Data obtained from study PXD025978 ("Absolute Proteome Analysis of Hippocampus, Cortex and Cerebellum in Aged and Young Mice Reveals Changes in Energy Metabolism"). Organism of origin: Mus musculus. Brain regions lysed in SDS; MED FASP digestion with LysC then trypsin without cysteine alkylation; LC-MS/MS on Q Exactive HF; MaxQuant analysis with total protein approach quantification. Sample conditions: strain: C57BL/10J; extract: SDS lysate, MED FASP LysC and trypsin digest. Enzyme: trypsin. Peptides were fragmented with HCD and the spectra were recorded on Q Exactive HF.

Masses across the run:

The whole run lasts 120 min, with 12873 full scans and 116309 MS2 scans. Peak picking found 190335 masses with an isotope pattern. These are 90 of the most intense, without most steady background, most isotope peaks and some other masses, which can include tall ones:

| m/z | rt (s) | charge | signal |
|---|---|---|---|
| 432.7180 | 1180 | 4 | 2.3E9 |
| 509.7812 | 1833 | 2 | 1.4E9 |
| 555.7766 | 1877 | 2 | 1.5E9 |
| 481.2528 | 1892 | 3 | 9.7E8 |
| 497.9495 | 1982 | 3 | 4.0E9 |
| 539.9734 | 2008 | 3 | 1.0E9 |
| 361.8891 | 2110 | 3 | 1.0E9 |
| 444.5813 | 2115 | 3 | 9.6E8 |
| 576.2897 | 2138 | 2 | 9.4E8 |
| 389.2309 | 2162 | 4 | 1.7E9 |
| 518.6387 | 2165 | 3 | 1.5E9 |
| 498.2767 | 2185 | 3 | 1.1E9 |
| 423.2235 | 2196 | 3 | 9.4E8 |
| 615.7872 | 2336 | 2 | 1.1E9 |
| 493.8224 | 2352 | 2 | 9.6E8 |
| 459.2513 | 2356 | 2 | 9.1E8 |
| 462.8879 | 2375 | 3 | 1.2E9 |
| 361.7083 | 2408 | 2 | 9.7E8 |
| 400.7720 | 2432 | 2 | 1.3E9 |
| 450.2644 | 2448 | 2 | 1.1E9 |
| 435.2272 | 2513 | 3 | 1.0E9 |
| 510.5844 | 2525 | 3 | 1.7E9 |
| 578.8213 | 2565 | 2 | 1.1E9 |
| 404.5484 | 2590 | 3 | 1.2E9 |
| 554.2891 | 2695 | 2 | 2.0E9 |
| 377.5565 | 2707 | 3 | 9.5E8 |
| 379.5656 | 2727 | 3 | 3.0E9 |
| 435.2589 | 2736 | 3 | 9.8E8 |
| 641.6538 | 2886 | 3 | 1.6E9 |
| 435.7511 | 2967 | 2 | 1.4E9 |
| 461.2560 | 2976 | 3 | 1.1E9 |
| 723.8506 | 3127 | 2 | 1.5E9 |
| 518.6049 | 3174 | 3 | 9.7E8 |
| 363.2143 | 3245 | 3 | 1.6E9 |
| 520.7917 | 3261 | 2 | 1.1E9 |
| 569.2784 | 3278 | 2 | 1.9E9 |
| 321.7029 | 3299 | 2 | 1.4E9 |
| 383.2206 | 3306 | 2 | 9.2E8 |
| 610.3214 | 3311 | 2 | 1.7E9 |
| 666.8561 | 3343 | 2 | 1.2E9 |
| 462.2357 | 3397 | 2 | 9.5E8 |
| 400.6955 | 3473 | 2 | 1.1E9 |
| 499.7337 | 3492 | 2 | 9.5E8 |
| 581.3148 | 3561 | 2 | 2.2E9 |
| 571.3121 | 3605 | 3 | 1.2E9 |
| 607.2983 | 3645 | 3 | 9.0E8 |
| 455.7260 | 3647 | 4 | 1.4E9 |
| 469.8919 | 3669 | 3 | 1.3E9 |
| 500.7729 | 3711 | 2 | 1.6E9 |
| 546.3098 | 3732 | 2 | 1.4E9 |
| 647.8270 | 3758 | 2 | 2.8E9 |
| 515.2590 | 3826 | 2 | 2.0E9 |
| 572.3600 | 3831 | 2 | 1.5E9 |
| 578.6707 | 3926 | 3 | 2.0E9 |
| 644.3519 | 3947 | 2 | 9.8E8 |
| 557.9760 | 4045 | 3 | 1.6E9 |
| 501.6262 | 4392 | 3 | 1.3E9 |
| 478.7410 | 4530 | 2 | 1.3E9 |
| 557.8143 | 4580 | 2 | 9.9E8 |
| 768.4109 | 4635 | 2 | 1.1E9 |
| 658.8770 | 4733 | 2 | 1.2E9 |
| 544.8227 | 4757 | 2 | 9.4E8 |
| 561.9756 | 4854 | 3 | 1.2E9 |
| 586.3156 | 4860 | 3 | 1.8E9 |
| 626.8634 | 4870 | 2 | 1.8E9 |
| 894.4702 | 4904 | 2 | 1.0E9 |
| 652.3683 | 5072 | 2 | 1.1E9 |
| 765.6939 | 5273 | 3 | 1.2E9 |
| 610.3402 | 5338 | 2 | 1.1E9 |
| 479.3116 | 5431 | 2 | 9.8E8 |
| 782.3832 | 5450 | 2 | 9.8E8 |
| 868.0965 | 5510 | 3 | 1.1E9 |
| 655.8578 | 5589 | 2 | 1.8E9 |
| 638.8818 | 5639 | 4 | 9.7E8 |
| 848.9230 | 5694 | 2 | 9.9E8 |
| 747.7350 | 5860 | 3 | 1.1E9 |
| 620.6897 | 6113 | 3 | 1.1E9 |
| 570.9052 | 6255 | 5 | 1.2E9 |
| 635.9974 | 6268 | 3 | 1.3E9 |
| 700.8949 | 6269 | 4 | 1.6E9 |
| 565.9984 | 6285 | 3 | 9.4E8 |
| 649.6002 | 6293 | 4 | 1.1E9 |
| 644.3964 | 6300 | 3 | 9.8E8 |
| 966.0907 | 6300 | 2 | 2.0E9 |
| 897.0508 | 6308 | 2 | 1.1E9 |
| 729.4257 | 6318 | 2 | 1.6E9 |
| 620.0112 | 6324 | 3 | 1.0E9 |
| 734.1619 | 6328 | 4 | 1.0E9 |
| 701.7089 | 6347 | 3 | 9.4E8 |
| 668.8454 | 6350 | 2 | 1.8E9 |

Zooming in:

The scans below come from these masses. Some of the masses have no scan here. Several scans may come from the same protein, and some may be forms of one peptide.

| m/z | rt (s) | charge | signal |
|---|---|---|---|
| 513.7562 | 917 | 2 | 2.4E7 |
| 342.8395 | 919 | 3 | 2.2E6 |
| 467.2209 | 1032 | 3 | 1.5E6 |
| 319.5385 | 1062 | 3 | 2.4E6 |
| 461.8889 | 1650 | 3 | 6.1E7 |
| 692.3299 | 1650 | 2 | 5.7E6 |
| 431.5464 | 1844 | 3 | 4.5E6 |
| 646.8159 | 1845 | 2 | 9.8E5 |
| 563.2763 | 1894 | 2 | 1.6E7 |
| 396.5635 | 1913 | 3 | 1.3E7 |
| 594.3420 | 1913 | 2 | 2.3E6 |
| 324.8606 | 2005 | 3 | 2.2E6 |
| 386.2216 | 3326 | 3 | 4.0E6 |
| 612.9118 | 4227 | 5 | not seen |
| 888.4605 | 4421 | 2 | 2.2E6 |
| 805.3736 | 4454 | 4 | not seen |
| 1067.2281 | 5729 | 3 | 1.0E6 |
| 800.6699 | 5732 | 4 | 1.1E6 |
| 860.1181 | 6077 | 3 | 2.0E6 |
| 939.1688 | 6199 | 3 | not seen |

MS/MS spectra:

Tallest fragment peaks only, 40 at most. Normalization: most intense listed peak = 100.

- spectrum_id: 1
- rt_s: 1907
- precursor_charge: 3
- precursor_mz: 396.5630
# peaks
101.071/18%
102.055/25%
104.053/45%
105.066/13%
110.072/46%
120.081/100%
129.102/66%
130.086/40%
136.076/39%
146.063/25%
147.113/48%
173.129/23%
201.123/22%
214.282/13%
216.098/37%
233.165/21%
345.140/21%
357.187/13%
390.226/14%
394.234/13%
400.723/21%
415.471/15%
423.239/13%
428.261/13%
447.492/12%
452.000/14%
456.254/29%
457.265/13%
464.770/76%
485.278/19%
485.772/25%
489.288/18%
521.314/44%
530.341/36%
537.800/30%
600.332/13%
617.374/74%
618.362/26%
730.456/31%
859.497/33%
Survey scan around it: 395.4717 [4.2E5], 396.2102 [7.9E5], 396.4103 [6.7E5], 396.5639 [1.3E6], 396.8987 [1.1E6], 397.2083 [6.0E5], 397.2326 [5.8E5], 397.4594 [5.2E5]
Peptide matches:
1. LSQELSGGRIK | 99%
Source protein: Actin-related protein 3B (Actr3b, Q641P0)
Interpreted peaks: 147.113 (y1), 530.341 (y5), 617.374 (y6), 730.456 (y7), 859.497 (y8), 537.800 (y10++), 201.123 (b2), 129.102 (y1-H2O), 130.086 (y1-NH3), 485.278 (y9-H2O++), 485.772 (y9-NH3++), 173.129 (a2), 345.140 (SQE internal), 101.071 (imm(Q)), 102.055 (imm(E))

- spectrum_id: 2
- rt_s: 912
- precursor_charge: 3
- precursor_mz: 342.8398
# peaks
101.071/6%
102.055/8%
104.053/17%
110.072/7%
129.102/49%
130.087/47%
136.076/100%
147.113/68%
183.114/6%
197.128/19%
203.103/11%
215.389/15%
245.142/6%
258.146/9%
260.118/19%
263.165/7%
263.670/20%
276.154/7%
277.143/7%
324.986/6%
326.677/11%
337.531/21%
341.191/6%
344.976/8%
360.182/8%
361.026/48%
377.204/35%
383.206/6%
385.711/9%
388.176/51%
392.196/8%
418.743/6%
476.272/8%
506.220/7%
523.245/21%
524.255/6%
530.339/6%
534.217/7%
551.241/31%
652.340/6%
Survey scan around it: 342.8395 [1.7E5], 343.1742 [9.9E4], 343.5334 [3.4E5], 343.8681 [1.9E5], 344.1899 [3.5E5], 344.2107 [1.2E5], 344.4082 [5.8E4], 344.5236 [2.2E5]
Peptide matches:
1. RCQYVTEK | 99%
Source protein: Fructose-bisphosphate aldolase A (Aldoa, P05064) (or a close relative)
Interpreted peaks: 147.113 (y1), 276.154 (y2), 377.204 (y3), 476.272 (y4), 260.118 (b2), 388.176 (b3), 551.241 (b4), 129.102 (y1-H2O), 130.087 (y1-NH3), 258.146 (y2-H2O), 534.217 (b4-NH3), 360.182 (a3), 523.245 (a4), 101.071 (imm(Q)), 102.055 (imm(E)), 136.076 (imm(Y))

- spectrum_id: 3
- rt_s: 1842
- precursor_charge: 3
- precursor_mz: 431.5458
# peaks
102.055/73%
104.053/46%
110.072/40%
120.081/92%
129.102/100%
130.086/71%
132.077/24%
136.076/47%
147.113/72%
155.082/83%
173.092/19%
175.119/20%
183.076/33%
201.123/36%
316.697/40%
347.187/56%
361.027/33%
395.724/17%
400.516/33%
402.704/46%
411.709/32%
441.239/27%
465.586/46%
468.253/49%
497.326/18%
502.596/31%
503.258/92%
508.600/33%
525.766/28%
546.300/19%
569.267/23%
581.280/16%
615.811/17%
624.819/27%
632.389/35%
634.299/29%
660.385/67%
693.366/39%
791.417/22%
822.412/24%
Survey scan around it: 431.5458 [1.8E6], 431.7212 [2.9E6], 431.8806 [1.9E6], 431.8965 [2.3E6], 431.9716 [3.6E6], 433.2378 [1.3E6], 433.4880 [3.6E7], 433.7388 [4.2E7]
Peptide matches:
1. NQDLEFERNK | 99%
Source protein: Cytoplasmic aconitate hydratase (Aco1, P28271)
Interpreted peaks: 147.113 (y1), 546.300 (y4), 693.366 (y5), 347.187 (y5++), 822.412 (y6), 411.709 (y6++), 468.253 (y7++), 525.766 (y8++), 129.102 (y1-H2O), 130.086 (y1-NH3), 402.704 (y6-H2O++), 581.280 (y9-NH3++), 102.055 (imm(E)), 120.081 (imm(F))

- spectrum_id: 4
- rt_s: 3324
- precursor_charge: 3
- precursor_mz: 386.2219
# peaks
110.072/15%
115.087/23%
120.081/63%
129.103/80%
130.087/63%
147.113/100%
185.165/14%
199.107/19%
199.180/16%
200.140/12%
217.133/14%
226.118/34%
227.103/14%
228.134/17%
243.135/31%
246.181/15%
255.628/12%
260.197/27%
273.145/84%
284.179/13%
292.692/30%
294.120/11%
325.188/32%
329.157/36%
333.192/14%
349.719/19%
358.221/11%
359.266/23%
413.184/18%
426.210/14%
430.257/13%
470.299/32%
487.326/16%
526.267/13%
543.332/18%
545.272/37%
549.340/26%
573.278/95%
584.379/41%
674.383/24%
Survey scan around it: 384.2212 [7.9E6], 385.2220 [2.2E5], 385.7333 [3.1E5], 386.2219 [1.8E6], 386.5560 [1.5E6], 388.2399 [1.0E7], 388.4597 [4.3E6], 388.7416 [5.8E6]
Peptide matches:
1. DGRPFPQVIK | 99%
Source protein: Fructose-bisphosphate aldolase A (Aldoa, P05064)
Interpreted peaks: 147.113 (y1), 260.197 (y2), 359.266 (y3), 487.326 (y4), 584.379 (y5), 292.692 (y5++), 329.157 (b3), 426.210 (b4), 573.278 (b5), 129.103 (y1-H2O), 130.087 (y1-NH3), 470.299 (y4-NH3), 284.179 (y5-NH3++), 200.140 (QV-CO internal), 226.118 (PQ internal), 228.134 (QV internal), 325.188 (PQV internal), 120.081 (imm(F))

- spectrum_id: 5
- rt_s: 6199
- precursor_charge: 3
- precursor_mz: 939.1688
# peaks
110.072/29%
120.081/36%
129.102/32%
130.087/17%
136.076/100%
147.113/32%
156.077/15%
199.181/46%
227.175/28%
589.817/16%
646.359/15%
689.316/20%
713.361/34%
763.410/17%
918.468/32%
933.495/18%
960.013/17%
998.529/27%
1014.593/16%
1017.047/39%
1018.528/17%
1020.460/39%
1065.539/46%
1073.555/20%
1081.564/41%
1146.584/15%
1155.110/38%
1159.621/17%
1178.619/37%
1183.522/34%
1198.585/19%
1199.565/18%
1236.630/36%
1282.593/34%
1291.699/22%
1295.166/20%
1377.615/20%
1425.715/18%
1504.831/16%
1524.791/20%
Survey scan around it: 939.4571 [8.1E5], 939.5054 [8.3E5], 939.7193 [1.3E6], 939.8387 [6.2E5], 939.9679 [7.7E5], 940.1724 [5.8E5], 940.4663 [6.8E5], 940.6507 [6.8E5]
Peptide matches:
1. LLTADDRVNPCIGGVILFHETLYQK | 90%
Source protein: Fructose-bisphosphate aldolase A (Aldoa, P05064)
Interpreted peaks: 147.113 (y1), 918.468 (y7), 1065.539 (y8), 1178.619 (y9), 589.817 (y9++), 1291.699 (y10), 646.359 (y10++), 1504.831 (y13), 1295.166 (y23++), 227.175 (b2), 998.529 (b9), 1198.585 (b11), 1425.715 (b14), 713.361 (b14++), 1524.791 (b15), 129.102 (y1-H2O), 130.087 (y1-NH3), 763.410 (y6-H2O), 1073.555 (b20-H2O++), 199.181 (a2), 933.495 (prec-NH3+++), 110.072 (imm(H)), 120.081 (imm(F)), 136.076 (imm(Y))

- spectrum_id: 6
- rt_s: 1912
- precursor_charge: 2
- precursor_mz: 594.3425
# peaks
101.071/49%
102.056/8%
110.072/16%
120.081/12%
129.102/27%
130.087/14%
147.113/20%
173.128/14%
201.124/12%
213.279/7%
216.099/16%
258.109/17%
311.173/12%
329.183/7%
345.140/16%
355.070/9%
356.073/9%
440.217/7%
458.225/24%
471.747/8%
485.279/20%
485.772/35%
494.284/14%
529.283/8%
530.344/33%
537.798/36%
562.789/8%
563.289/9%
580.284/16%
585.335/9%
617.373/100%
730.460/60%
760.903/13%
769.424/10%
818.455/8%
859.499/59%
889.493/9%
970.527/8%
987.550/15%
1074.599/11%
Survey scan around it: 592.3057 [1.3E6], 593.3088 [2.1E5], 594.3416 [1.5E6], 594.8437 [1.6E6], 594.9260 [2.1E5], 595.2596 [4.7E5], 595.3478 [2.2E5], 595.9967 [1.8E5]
The same neutral mass as scan 1, at another charge and at about the same time. The peaks in common include that scan's b2, y1, y5, y6, y7, y8 and y10++.
Peptide matches:
1. LSQELSGGRIK | 99%
Source protein: Actin-related protein 3B (Actr3b, Q641P0)
Interpreted peaks: 147.113 (y1), 530.344 (y5), 617.373 (y6), 730.460 (y7), 859.499 (y8), 987.550 (y9), 494.284 (y9++), 1074.599 (y10), 537.798 (y10++), 201.124 (b2), 329.183 (b3), 458.225 (b4), 129.102 (y1-H2O), 130.087 (y1-NH3), 970.527 (y9-NH3), 485.279 (y9-H2O++), 485.772 (y9-NH3++), 529.283 (y10-NH3++), 311.173 (b3-H2O), 440.217 (b4-H2O), 173.128 (a2), 585.335 (prec-H2O++), 216.099 (SQ internal), 258.109 (QE internal), 345.140 (SQE internal), 101.071 (imm(Q)), 102.056 (imm(E))

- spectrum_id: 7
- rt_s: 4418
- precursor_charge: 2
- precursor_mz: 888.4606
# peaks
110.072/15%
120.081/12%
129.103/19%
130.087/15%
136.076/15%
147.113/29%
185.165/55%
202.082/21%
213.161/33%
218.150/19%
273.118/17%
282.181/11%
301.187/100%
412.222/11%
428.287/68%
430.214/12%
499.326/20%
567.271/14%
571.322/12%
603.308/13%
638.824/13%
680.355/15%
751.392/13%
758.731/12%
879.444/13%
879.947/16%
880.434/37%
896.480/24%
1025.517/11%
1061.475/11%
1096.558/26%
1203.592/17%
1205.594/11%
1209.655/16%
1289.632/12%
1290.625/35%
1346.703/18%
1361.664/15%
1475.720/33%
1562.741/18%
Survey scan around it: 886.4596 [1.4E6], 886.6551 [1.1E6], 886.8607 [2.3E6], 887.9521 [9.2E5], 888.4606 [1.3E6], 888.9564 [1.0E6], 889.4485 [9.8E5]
Peptide matches:
1. NPFAHLAEPLDAAQPGK | 99%
Source protein: Cytoplasmic aconitate hydratase (Aco1, P28271)
Interpreted peaks: 147.113 (y1), 301.187 (y3), 571.322 (y6), 896.480 (y9), 1025.517 (y10), 1096.558 (y11), 1209.655 (y12), 1346.703 (y13), 430.214 (b4), 567.271 (b5), 680.355 (b6), 751.392 (b7), 880.434 (b8), 1205.594 (b11), 603.308 (b11++), 638.824 (b12++), 1475.720 (b14), 129.103 (y1-H2O), 130.087 (y1-NH3), 412.222 (y4-NH3), 879.444 (prec-H2O++), 879.947 (prec-NH3++), 110.072 (imm(H)), 120.081 (imm(F))

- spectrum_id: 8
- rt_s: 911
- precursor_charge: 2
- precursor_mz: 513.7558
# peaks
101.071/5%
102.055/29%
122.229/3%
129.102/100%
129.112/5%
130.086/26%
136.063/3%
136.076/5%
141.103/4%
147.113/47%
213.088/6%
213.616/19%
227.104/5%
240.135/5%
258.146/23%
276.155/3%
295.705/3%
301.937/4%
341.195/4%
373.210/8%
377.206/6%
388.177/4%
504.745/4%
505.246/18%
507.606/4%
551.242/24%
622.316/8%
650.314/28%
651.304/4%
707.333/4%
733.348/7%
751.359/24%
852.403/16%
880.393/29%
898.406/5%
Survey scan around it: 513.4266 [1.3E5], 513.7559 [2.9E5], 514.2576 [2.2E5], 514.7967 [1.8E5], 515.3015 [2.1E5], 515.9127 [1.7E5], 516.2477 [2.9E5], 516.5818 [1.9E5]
The same neutral mass as scan 2, at another charge and at about the same time. Shared peaks include scan 2's b3, b4, y1, y2 and y3.
Peptide matches:
1. RCQYVTEK | 98%
Source protein: Fructose-bisphosphate aldolase A (Aldoa, P05064) (or a close relative)
Interpreted peaks: 147.113 (y1), 276.155 (y2), 377.206 (y3), 388.177 (b3), 551.242 (b4), 650.314 (b5), 751.359 (b6), 880.393 (b7), 129.102 (y1-H2O), 130.086 (y1-NH3), 258.146 (y2-H2O), 622.316 (y5-NH3), 852.403 (y7-H2O), 733.348 (b6-H2O), 129.112 (a1), 504.745 (prec-H2O++), 505.246 (prec-NH3++), 101.071 (imm(Q)), 102.055 (imm(E)), 136.076 (imm(Y))

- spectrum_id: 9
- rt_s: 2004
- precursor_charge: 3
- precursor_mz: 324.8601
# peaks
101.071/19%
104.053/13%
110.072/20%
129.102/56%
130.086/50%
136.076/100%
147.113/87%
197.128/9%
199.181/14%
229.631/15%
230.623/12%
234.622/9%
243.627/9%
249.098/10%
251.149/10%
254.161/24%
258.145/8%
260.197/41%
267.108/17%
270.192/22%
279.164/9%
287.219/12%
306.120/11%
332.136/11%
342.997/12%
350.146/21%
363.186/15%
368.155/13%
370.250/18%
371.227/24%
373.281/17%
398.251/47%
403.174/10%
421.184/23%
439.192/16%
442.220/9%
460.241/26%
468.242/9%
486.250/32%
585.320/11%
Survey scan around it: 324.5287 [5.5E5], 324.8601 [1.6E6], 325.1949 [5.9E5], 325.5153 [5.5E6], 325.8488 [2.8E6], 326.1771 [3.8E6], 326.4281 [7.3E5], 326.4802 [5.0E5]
Peptide matches:
1. PRMTVQIK | 99%
Source protein: Cytoplasmic aconitate hydratase (Aco1, P28271)
Interpreted peaks: 147.113 (y1), 260.197 (y2), 254.161 (b2), 486.250 (b4), 243.627 (b4++), 585.320 (b5), 129.102 (y1-H2O), 130.086 (y1-NH3), 371.227 (y3-NH3), 468.242 (b4-H2O), 234.622 (b4-H2O++), 101.071 (imm(Q)), 104.053 (imm(M))

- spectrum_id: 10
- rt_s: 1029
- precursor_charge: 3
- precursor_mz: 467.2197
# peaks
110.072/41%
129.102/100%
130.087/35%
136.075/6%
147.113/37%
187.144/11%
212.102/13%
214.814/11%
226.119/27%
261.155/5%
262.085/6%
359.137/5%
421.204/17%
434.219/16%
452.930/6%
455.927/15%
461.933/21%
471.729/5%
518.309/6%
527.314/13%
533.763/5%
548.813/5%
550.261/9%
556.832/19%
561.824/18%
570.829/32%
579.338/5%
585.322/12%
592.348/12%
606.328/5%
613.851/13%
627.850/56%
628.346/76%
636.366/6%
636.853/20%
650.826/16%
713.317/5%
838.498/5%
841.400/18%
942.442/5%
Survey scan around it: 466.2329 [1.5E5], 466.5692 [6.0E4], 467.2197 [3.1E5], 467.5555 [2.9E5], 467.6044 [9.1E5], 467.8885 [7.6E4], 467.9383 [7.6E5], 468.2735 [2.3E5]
Peptide matches:
1. PNM[+15.9949]VTPGHACTQK | 99%
Source protein: Fructose-bisphosphate aldolase A (Aldoa, P05064)
Interpreted peaks: 147.113 (y1), 550.261 (y5), 841.400 (y8), 421.204 (y8++), 942.442 (y9), 471.729 (y9++), 212.102 (b2), 359.137 (b3), 713.317 (b7), 129.102 (y1-H2O), 130.087 (y1-NH3), 110.072 (imm(H))

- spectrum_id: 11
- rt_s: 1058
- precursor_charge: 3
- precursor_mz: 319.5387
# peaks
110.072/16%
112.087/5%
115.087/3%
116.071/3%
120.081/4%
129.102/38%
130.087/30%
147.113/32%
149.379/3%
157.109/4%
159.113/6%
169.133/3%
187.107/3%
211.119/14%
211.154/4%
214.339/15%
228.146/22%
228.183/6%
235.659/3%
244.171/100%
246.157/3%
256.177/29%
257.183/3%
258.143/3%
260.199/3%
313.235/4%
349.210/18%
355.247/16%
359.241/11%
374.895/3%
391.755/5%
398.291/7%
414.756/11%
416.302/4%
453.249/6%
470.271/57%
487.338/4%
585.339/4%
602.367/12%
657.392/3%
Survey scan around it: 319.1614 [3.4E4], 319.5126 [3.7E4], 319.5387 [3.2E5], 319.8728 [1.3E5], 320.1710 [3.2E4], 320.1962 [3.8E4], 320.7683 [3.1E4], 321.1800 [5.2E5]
Peptide matches:
1. RVVDARLK | 99%
Source protein: Actin-related protein 3B (Actr3b, Q641P0)
Interpreted peaks: 147.113 (y1), 260.199 (y2), 416.302 (y3), 487.338 (y4), 244.171 (y4++), 602.367 (y5), 256.177 (b2), 355.247 (b3), 470.271 (b4), 349.210 (b6++), 129.102 (y1-H2O), 130.087 (y1-NH3), 398.291 (y3-H2O), 235.659 (y4-NH3++), 585.339 (y5-NH3), 391.755 (y7-H2O++), 120.081 (b2-NH3++), 453.249 (b4-NH3), 228.183 (a2), 228.146 (AR internal), 112.087 (imm(R-NH3))

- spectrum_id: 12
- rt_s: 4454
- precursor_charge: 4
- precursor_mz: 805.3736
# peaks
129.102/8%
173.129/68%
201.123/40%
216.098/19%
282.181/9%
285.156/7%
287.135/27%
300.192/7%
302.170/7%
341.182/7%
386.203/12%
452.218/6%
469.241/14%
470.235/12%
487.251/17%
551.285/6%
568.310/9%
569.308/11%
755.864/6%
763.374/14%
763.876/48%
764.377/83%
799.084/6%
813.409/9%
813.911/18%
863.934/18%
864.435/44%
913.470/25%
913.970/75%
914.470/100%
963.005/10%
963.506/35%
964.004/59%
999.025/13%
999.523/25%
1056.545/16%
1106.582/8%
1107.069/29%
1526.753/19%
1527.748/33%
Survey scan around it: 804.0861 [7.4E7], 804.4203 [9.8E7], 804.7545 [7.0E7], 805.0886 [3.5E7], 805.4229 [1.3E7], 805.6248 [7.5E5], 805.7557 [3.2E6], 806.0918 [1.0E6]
Peptide matches: no peptide assigned

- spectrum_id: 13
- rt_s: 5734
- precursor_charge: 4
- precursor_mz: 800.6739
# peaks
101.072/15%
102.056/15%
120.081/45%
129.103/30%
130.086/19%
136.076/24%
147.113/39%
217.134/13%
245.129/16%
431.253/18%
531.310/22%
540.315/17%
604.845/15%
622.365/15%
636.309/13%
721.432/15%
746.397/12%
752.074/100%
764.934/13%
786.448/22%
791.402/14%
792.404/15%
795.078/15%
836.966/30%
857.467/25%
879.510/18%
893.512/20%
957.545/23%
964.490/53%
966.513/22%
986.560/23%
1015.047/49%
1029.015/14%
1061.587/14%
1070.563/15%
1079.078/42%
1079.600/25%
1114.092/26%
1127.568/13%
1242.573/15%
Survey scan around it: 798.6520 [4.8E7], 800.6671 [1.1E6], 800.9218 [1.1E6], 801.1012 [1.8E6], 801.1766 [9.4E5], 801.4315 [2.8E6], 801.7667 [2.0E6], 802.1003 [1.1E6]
Peptide matches:
1. RTVPPAVTGVTFLSGGQSEEEASINLNAINK | 60%
Source protein: Fructose-bisphosphate aldolase A (Aldoa, P05064), if the peptide is right
Interpreted peaks: 147.113 (y1), 786.448 (y7), 986.560 (y9), 622.365 (b6), 721.432 (b7), 879.510 (b9), 1079.600 (b11), 540.315 (b11++), 129.103 (y1-H2O), 130.086 (y1-NH3), 431.253 (b9-H2O++), 531.310 (b11-H2O++), 604.845 (b12-H2O++), 101.072 (imm(Q)), 102.056 (imm(E)), 120.081 (imm(F))

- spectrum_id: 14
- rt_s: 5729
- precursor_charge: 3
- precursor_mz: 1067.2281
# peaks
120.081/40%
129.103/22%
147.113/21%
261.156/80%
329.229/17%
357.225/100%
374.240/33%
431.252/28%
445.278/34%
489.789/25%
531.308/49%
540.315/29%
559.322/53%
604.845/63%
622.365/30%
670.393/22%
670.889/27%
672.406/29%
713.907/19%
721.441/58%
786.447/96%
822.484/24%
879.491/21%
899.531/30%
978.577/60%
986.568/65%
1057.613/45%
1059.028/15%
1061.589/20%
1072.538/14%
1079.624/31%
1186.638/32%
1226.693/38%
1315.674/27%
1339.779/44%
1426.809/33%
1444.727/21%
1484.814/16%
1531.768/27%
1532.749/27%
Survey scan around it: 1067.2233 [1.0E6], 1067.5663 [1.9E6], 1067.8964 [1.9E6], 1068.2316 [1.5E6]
Peptide matches:
1. RTVPPAVTGVTFLSGGQSEEEASINLNAINK | 99%
Source protein: Fructose-bisphosphate aldolase A (Aldoa, P05064)
Interpreted peaks: 147.113 (y1), 261.156 (y2), 374.240 (y3), 445.278 (y4), 559.322 (y5), 672.406 (y6), 786.447 (y7), 899.531 (y8), 986.568 (y9), 1057.613 (y10), 1186.638 (y11), 1315.674 (y12), 1444.727 (y13), 1531.768 (y14), 357.225 (b3), 622.365 (b6), 721.441 (b7), 822.484 (b8), 978.577 (b10), 489.789 (b10++), 1079.624 (b11), 540.315 (b11++), 1226.693 (b12), 1339.779 (b13), 670.393 (b13++), 1426.809 (b14), 713.907 (b14++), 129.103 (y1-H2O), 431.252 (b9-H2O++), 531.308 (b11-H2O++), 604.845 (b12-H2O++), 329.229 (a3), 120.081 (imm(F)), 670.889 (b13++ isotope)

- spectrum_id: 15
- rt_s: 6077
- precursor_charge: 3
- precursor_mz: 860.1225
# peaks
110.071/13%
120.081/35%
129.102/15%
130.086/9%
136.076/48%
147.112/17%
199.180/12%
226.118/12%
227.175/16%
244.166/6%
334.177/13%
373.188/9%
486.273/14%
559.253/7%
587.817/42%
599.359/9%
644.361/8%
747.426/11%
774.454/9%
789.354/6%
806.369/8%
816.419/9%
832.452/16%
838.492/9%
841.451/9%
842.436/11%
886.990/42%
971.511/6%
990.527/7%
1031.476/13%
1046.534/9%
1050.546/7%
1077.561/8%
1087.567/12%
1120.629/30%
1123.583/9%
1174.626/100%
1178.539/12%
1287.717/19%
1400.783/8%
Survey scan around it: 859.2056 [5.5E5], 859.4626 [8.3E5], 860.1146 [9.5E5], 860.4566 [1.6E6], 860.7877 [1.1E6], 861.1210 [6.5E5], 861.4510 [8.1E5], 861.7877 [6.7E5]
Peptide matches:
1. LGYAGNTEPQFIIPSCIAIRESAK | 90%
Source protein: Actin-related protein 3B (Actr3b, Q641P0)
Interpreted peaks: 147.112 (y1), 774.454 (y7), 990.527 (y9), 1077.561 (y10), 1174.626 (y11), 587.817 (y11++), 1287.717 (y12), 644.361 (y12++), 1400.783 (y13), 886.990 (y16++), 1087.567 (y20++), 334.177 (b3), 806.369 (b8), 1031.476 (b10), 1178.539 (b11), 129.102 (y1-H2O), 130.086 (y1-NH3), 1050.546 (y19-NH3++), 559.253 (b6-NH3), 789.354 (b8-NH3), 199.180 (II-CO internal), 226.118 (PQ internal), 227.175 (II internal), 373.188 (PQF internal), 486.273 (PQFI internal), 599.359 (PQFII internal), 120.081 (imm(F)), 136.076 (imm(Y))

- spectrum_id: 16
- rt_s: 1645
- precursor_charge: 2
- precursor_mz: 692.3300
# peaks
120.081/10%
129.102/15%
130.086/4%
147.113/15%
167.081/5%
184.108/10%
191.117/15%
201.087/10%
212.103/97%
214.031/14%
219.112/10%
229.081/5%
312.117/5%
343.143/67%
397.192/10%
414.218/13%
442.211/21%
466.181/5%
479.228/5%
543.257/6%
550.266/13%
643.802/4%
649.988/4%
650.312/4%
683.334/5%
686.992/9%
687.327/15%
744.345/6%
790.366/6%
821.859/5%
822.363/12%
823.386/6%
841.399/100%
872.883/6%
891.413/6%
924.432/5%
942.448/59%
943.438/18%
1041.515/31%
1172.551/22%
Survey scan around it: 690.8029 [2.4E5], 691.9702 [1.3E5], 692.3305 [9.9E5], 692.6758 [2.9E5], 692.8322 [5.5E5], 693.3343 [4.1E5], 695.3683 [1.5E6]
Compared with scan 10, the neutral mass is about 15.99 Da lighter. The peaks in common include scan 10's b2, y1, y5, y8 and y9. Moved by the same mass: scan 10's b3 to 343.143.
Peptide matches:
1. PNMVTPGHACTQK | 99%
Source protein: Fructose-bisphosphate aldolase A (Aldoa, P05064)
Interpreted peaks: 147.113 (y1), 479.228 (y4), 550.266 (y5), 687.327 (y6), 744.345 (y7), 841.399 (y8), 942.448 (y9), 1041.515 (y10), 1172.551 (y11), 643.802 (y12++), 212.103 (b2), 343.143 (b3), 442.211 (b4), 543.257 (b5), 129.102 (y1-H2O), 130.086 (y1-NH3), 823.386 (y8-H2O), 924.432 (y9-H2O), 184.108 (a2), 414.218 (a4)

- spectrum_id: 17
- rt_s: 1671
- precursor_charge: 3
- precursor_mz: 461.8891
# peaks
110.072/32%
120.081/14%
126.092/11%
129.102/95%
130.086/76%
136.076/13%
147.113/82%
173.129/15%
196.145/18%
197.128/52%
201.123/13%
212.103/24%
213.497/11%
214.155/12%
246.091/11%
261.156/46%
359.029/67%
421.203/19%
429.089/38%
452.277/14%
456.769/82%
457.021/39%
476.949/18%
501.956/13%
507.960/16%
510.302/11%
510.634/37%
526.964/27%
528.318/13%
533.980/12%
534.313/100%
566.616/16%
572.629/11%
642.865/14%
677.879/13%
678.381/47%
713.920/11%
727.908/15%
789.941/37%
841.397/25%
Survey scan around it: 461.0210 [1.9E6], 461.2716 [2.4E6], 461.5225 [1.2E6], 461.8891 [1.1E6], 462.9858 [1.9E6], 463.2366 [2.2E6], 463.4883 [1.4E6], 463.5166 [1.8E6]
Same neutral mass as scan 16, at another charge and at about the same time. Recurring here: that scan's b2, y1 and y8.
Peptide matches:
1. PNMVTPGHACTQK | 55%
Source protein: Fructose-bisphosphate aldolase A (Aldoa, P05064), if the peptide is right
Interpreted peaks: 147.113 (y1), 841.397 (y8), 421.203 (y8++), 212.103 (b2), 129.102 (y1-H2O), 130.086 (y1-NH3), 110.072 (imm(H))

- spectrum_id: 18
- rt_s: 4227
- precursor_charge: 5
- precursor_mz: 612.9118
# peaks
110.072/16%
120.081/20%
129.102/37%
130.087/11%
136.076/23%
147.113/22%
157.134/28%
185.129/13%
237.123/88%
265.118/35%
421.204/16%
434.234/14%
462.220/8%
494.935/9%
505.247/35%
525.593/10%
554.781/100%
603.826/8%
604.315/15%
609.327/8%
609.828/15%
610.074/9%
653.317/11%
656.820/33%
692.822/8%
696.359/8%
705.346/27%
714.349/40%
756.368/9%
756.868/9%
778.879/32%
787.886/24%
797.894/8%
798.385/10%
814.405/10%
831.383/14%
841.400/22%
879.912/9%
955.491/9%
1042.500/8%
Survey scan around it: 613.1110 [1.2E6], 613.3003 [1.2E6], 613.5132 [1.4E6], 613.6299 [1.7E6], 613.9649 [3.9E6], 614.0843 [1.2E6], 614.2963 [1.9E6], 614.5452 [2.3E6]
Relative to scan 10, the neutral mass is about 1660.89 Da heavier. Shared peaks include scan 10's y1, y8 and y8++.
Peptide matches:
1. ALSDHHVYLEGTLLKPNMVTPGHACTQK | 60%
Source protein: Fructose-bisphosphate aldolase A (Aldoa, P05064), if the peptide is right
Interpreted peaks: 147.113 (y1), 841.400 (y8), 421.204 (y8++), 185.129 (b2), 462.220 (b8++), 129.102 (y1-H2O), 130.087 (y1-NH3), 653.317 (b12-H2O++), 157.134 (a2), 110.072 (imm(H)), 136.076 (imm(Y))

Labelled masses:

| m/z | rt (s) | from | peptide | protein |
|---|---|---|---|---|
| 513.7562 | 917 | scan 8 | RCQYVTEK | Aldoa (or a close relative) |
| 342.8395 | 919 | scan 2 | RCQYVTEK | Aldoa (or a close relative) |
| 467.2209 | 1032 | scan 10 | PNM[+15.9949]VTPGHACTQK | Aldoa |
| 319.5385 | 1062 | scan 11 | RVVDARLK | Actr3b |
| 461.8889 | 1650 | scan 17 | PNMVTPGHACTQK (uncertain) | Aldoa, if the peptide is right |
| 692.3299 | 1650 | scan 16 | PNMVTPGHACTQK | Aldoa |
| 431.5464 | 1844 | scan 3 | NQDLEFERNK | Aco1 |
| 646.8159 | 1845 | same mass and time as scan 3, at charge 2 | NQDLEFERNK | Aco1 |
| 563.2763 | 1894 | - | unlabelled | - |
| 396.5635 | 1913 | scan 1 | LSQELSGGRIK | Actr3b |
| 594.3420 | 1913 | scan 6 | LSQELSGGRIK | Actr3b |
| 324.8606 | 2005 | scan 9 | PRMTVQIK | Aco1 |
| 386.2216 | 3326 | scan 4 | DGRPFPQVIK | Aldoa |
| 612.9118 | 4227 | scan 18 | ALSDHHVYLEGTLLKPNMVTPGHACTQK (uncertain) | Aldoa, if the peptide is right |
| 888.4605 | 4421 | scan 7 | NPFAHLAEPLDAAQPGK | Aco1 |
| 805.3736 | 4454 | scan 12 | unlabelled | - |
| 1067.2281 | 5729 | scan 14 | RTVPPAVTGVTFLSGGQSEEEASINLNAINK | Aldoa |
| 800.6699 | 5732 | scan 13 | RTVPPAVTGVTFLSGGQSEEEASINLNAINK (uncertain) | Aldoa, if the peptide is right |
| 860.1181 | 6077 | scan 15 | LGYAGNTEPQFIIPSCIAIRESAK | Actr3b |
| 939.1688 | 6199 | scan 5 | LLTADDRVNPCIGGVILFHETLYQK | Aldoa |

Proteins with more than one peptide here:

- Scans 1, 6, 11 and 15: 3 peptides of Actin-related protein 3B (Actr3b, Q641P0). These scans cover residues 19-42 and 341-359 of its 418 residues.
- Scans 2, 4, 5, 8, 10, 14 and 16: 5 peptides of Fructose-bisphosphate aldolase A (Aldoa, P05064). These scans cover residues 63-87, 90-99, 201-208, 231-243 and 259-289 of its 364 residues. 1 of the peptides could also come from a close relative. Scans 13, 17 and 18 may belong here too.
- Scans 3, 7 and 9: 3 peptides of Cytoplasmic aconitate hydratase (Aco1, P28271). These scans cover residues 3-19, 142-151 and 845-852 of its 889 residues.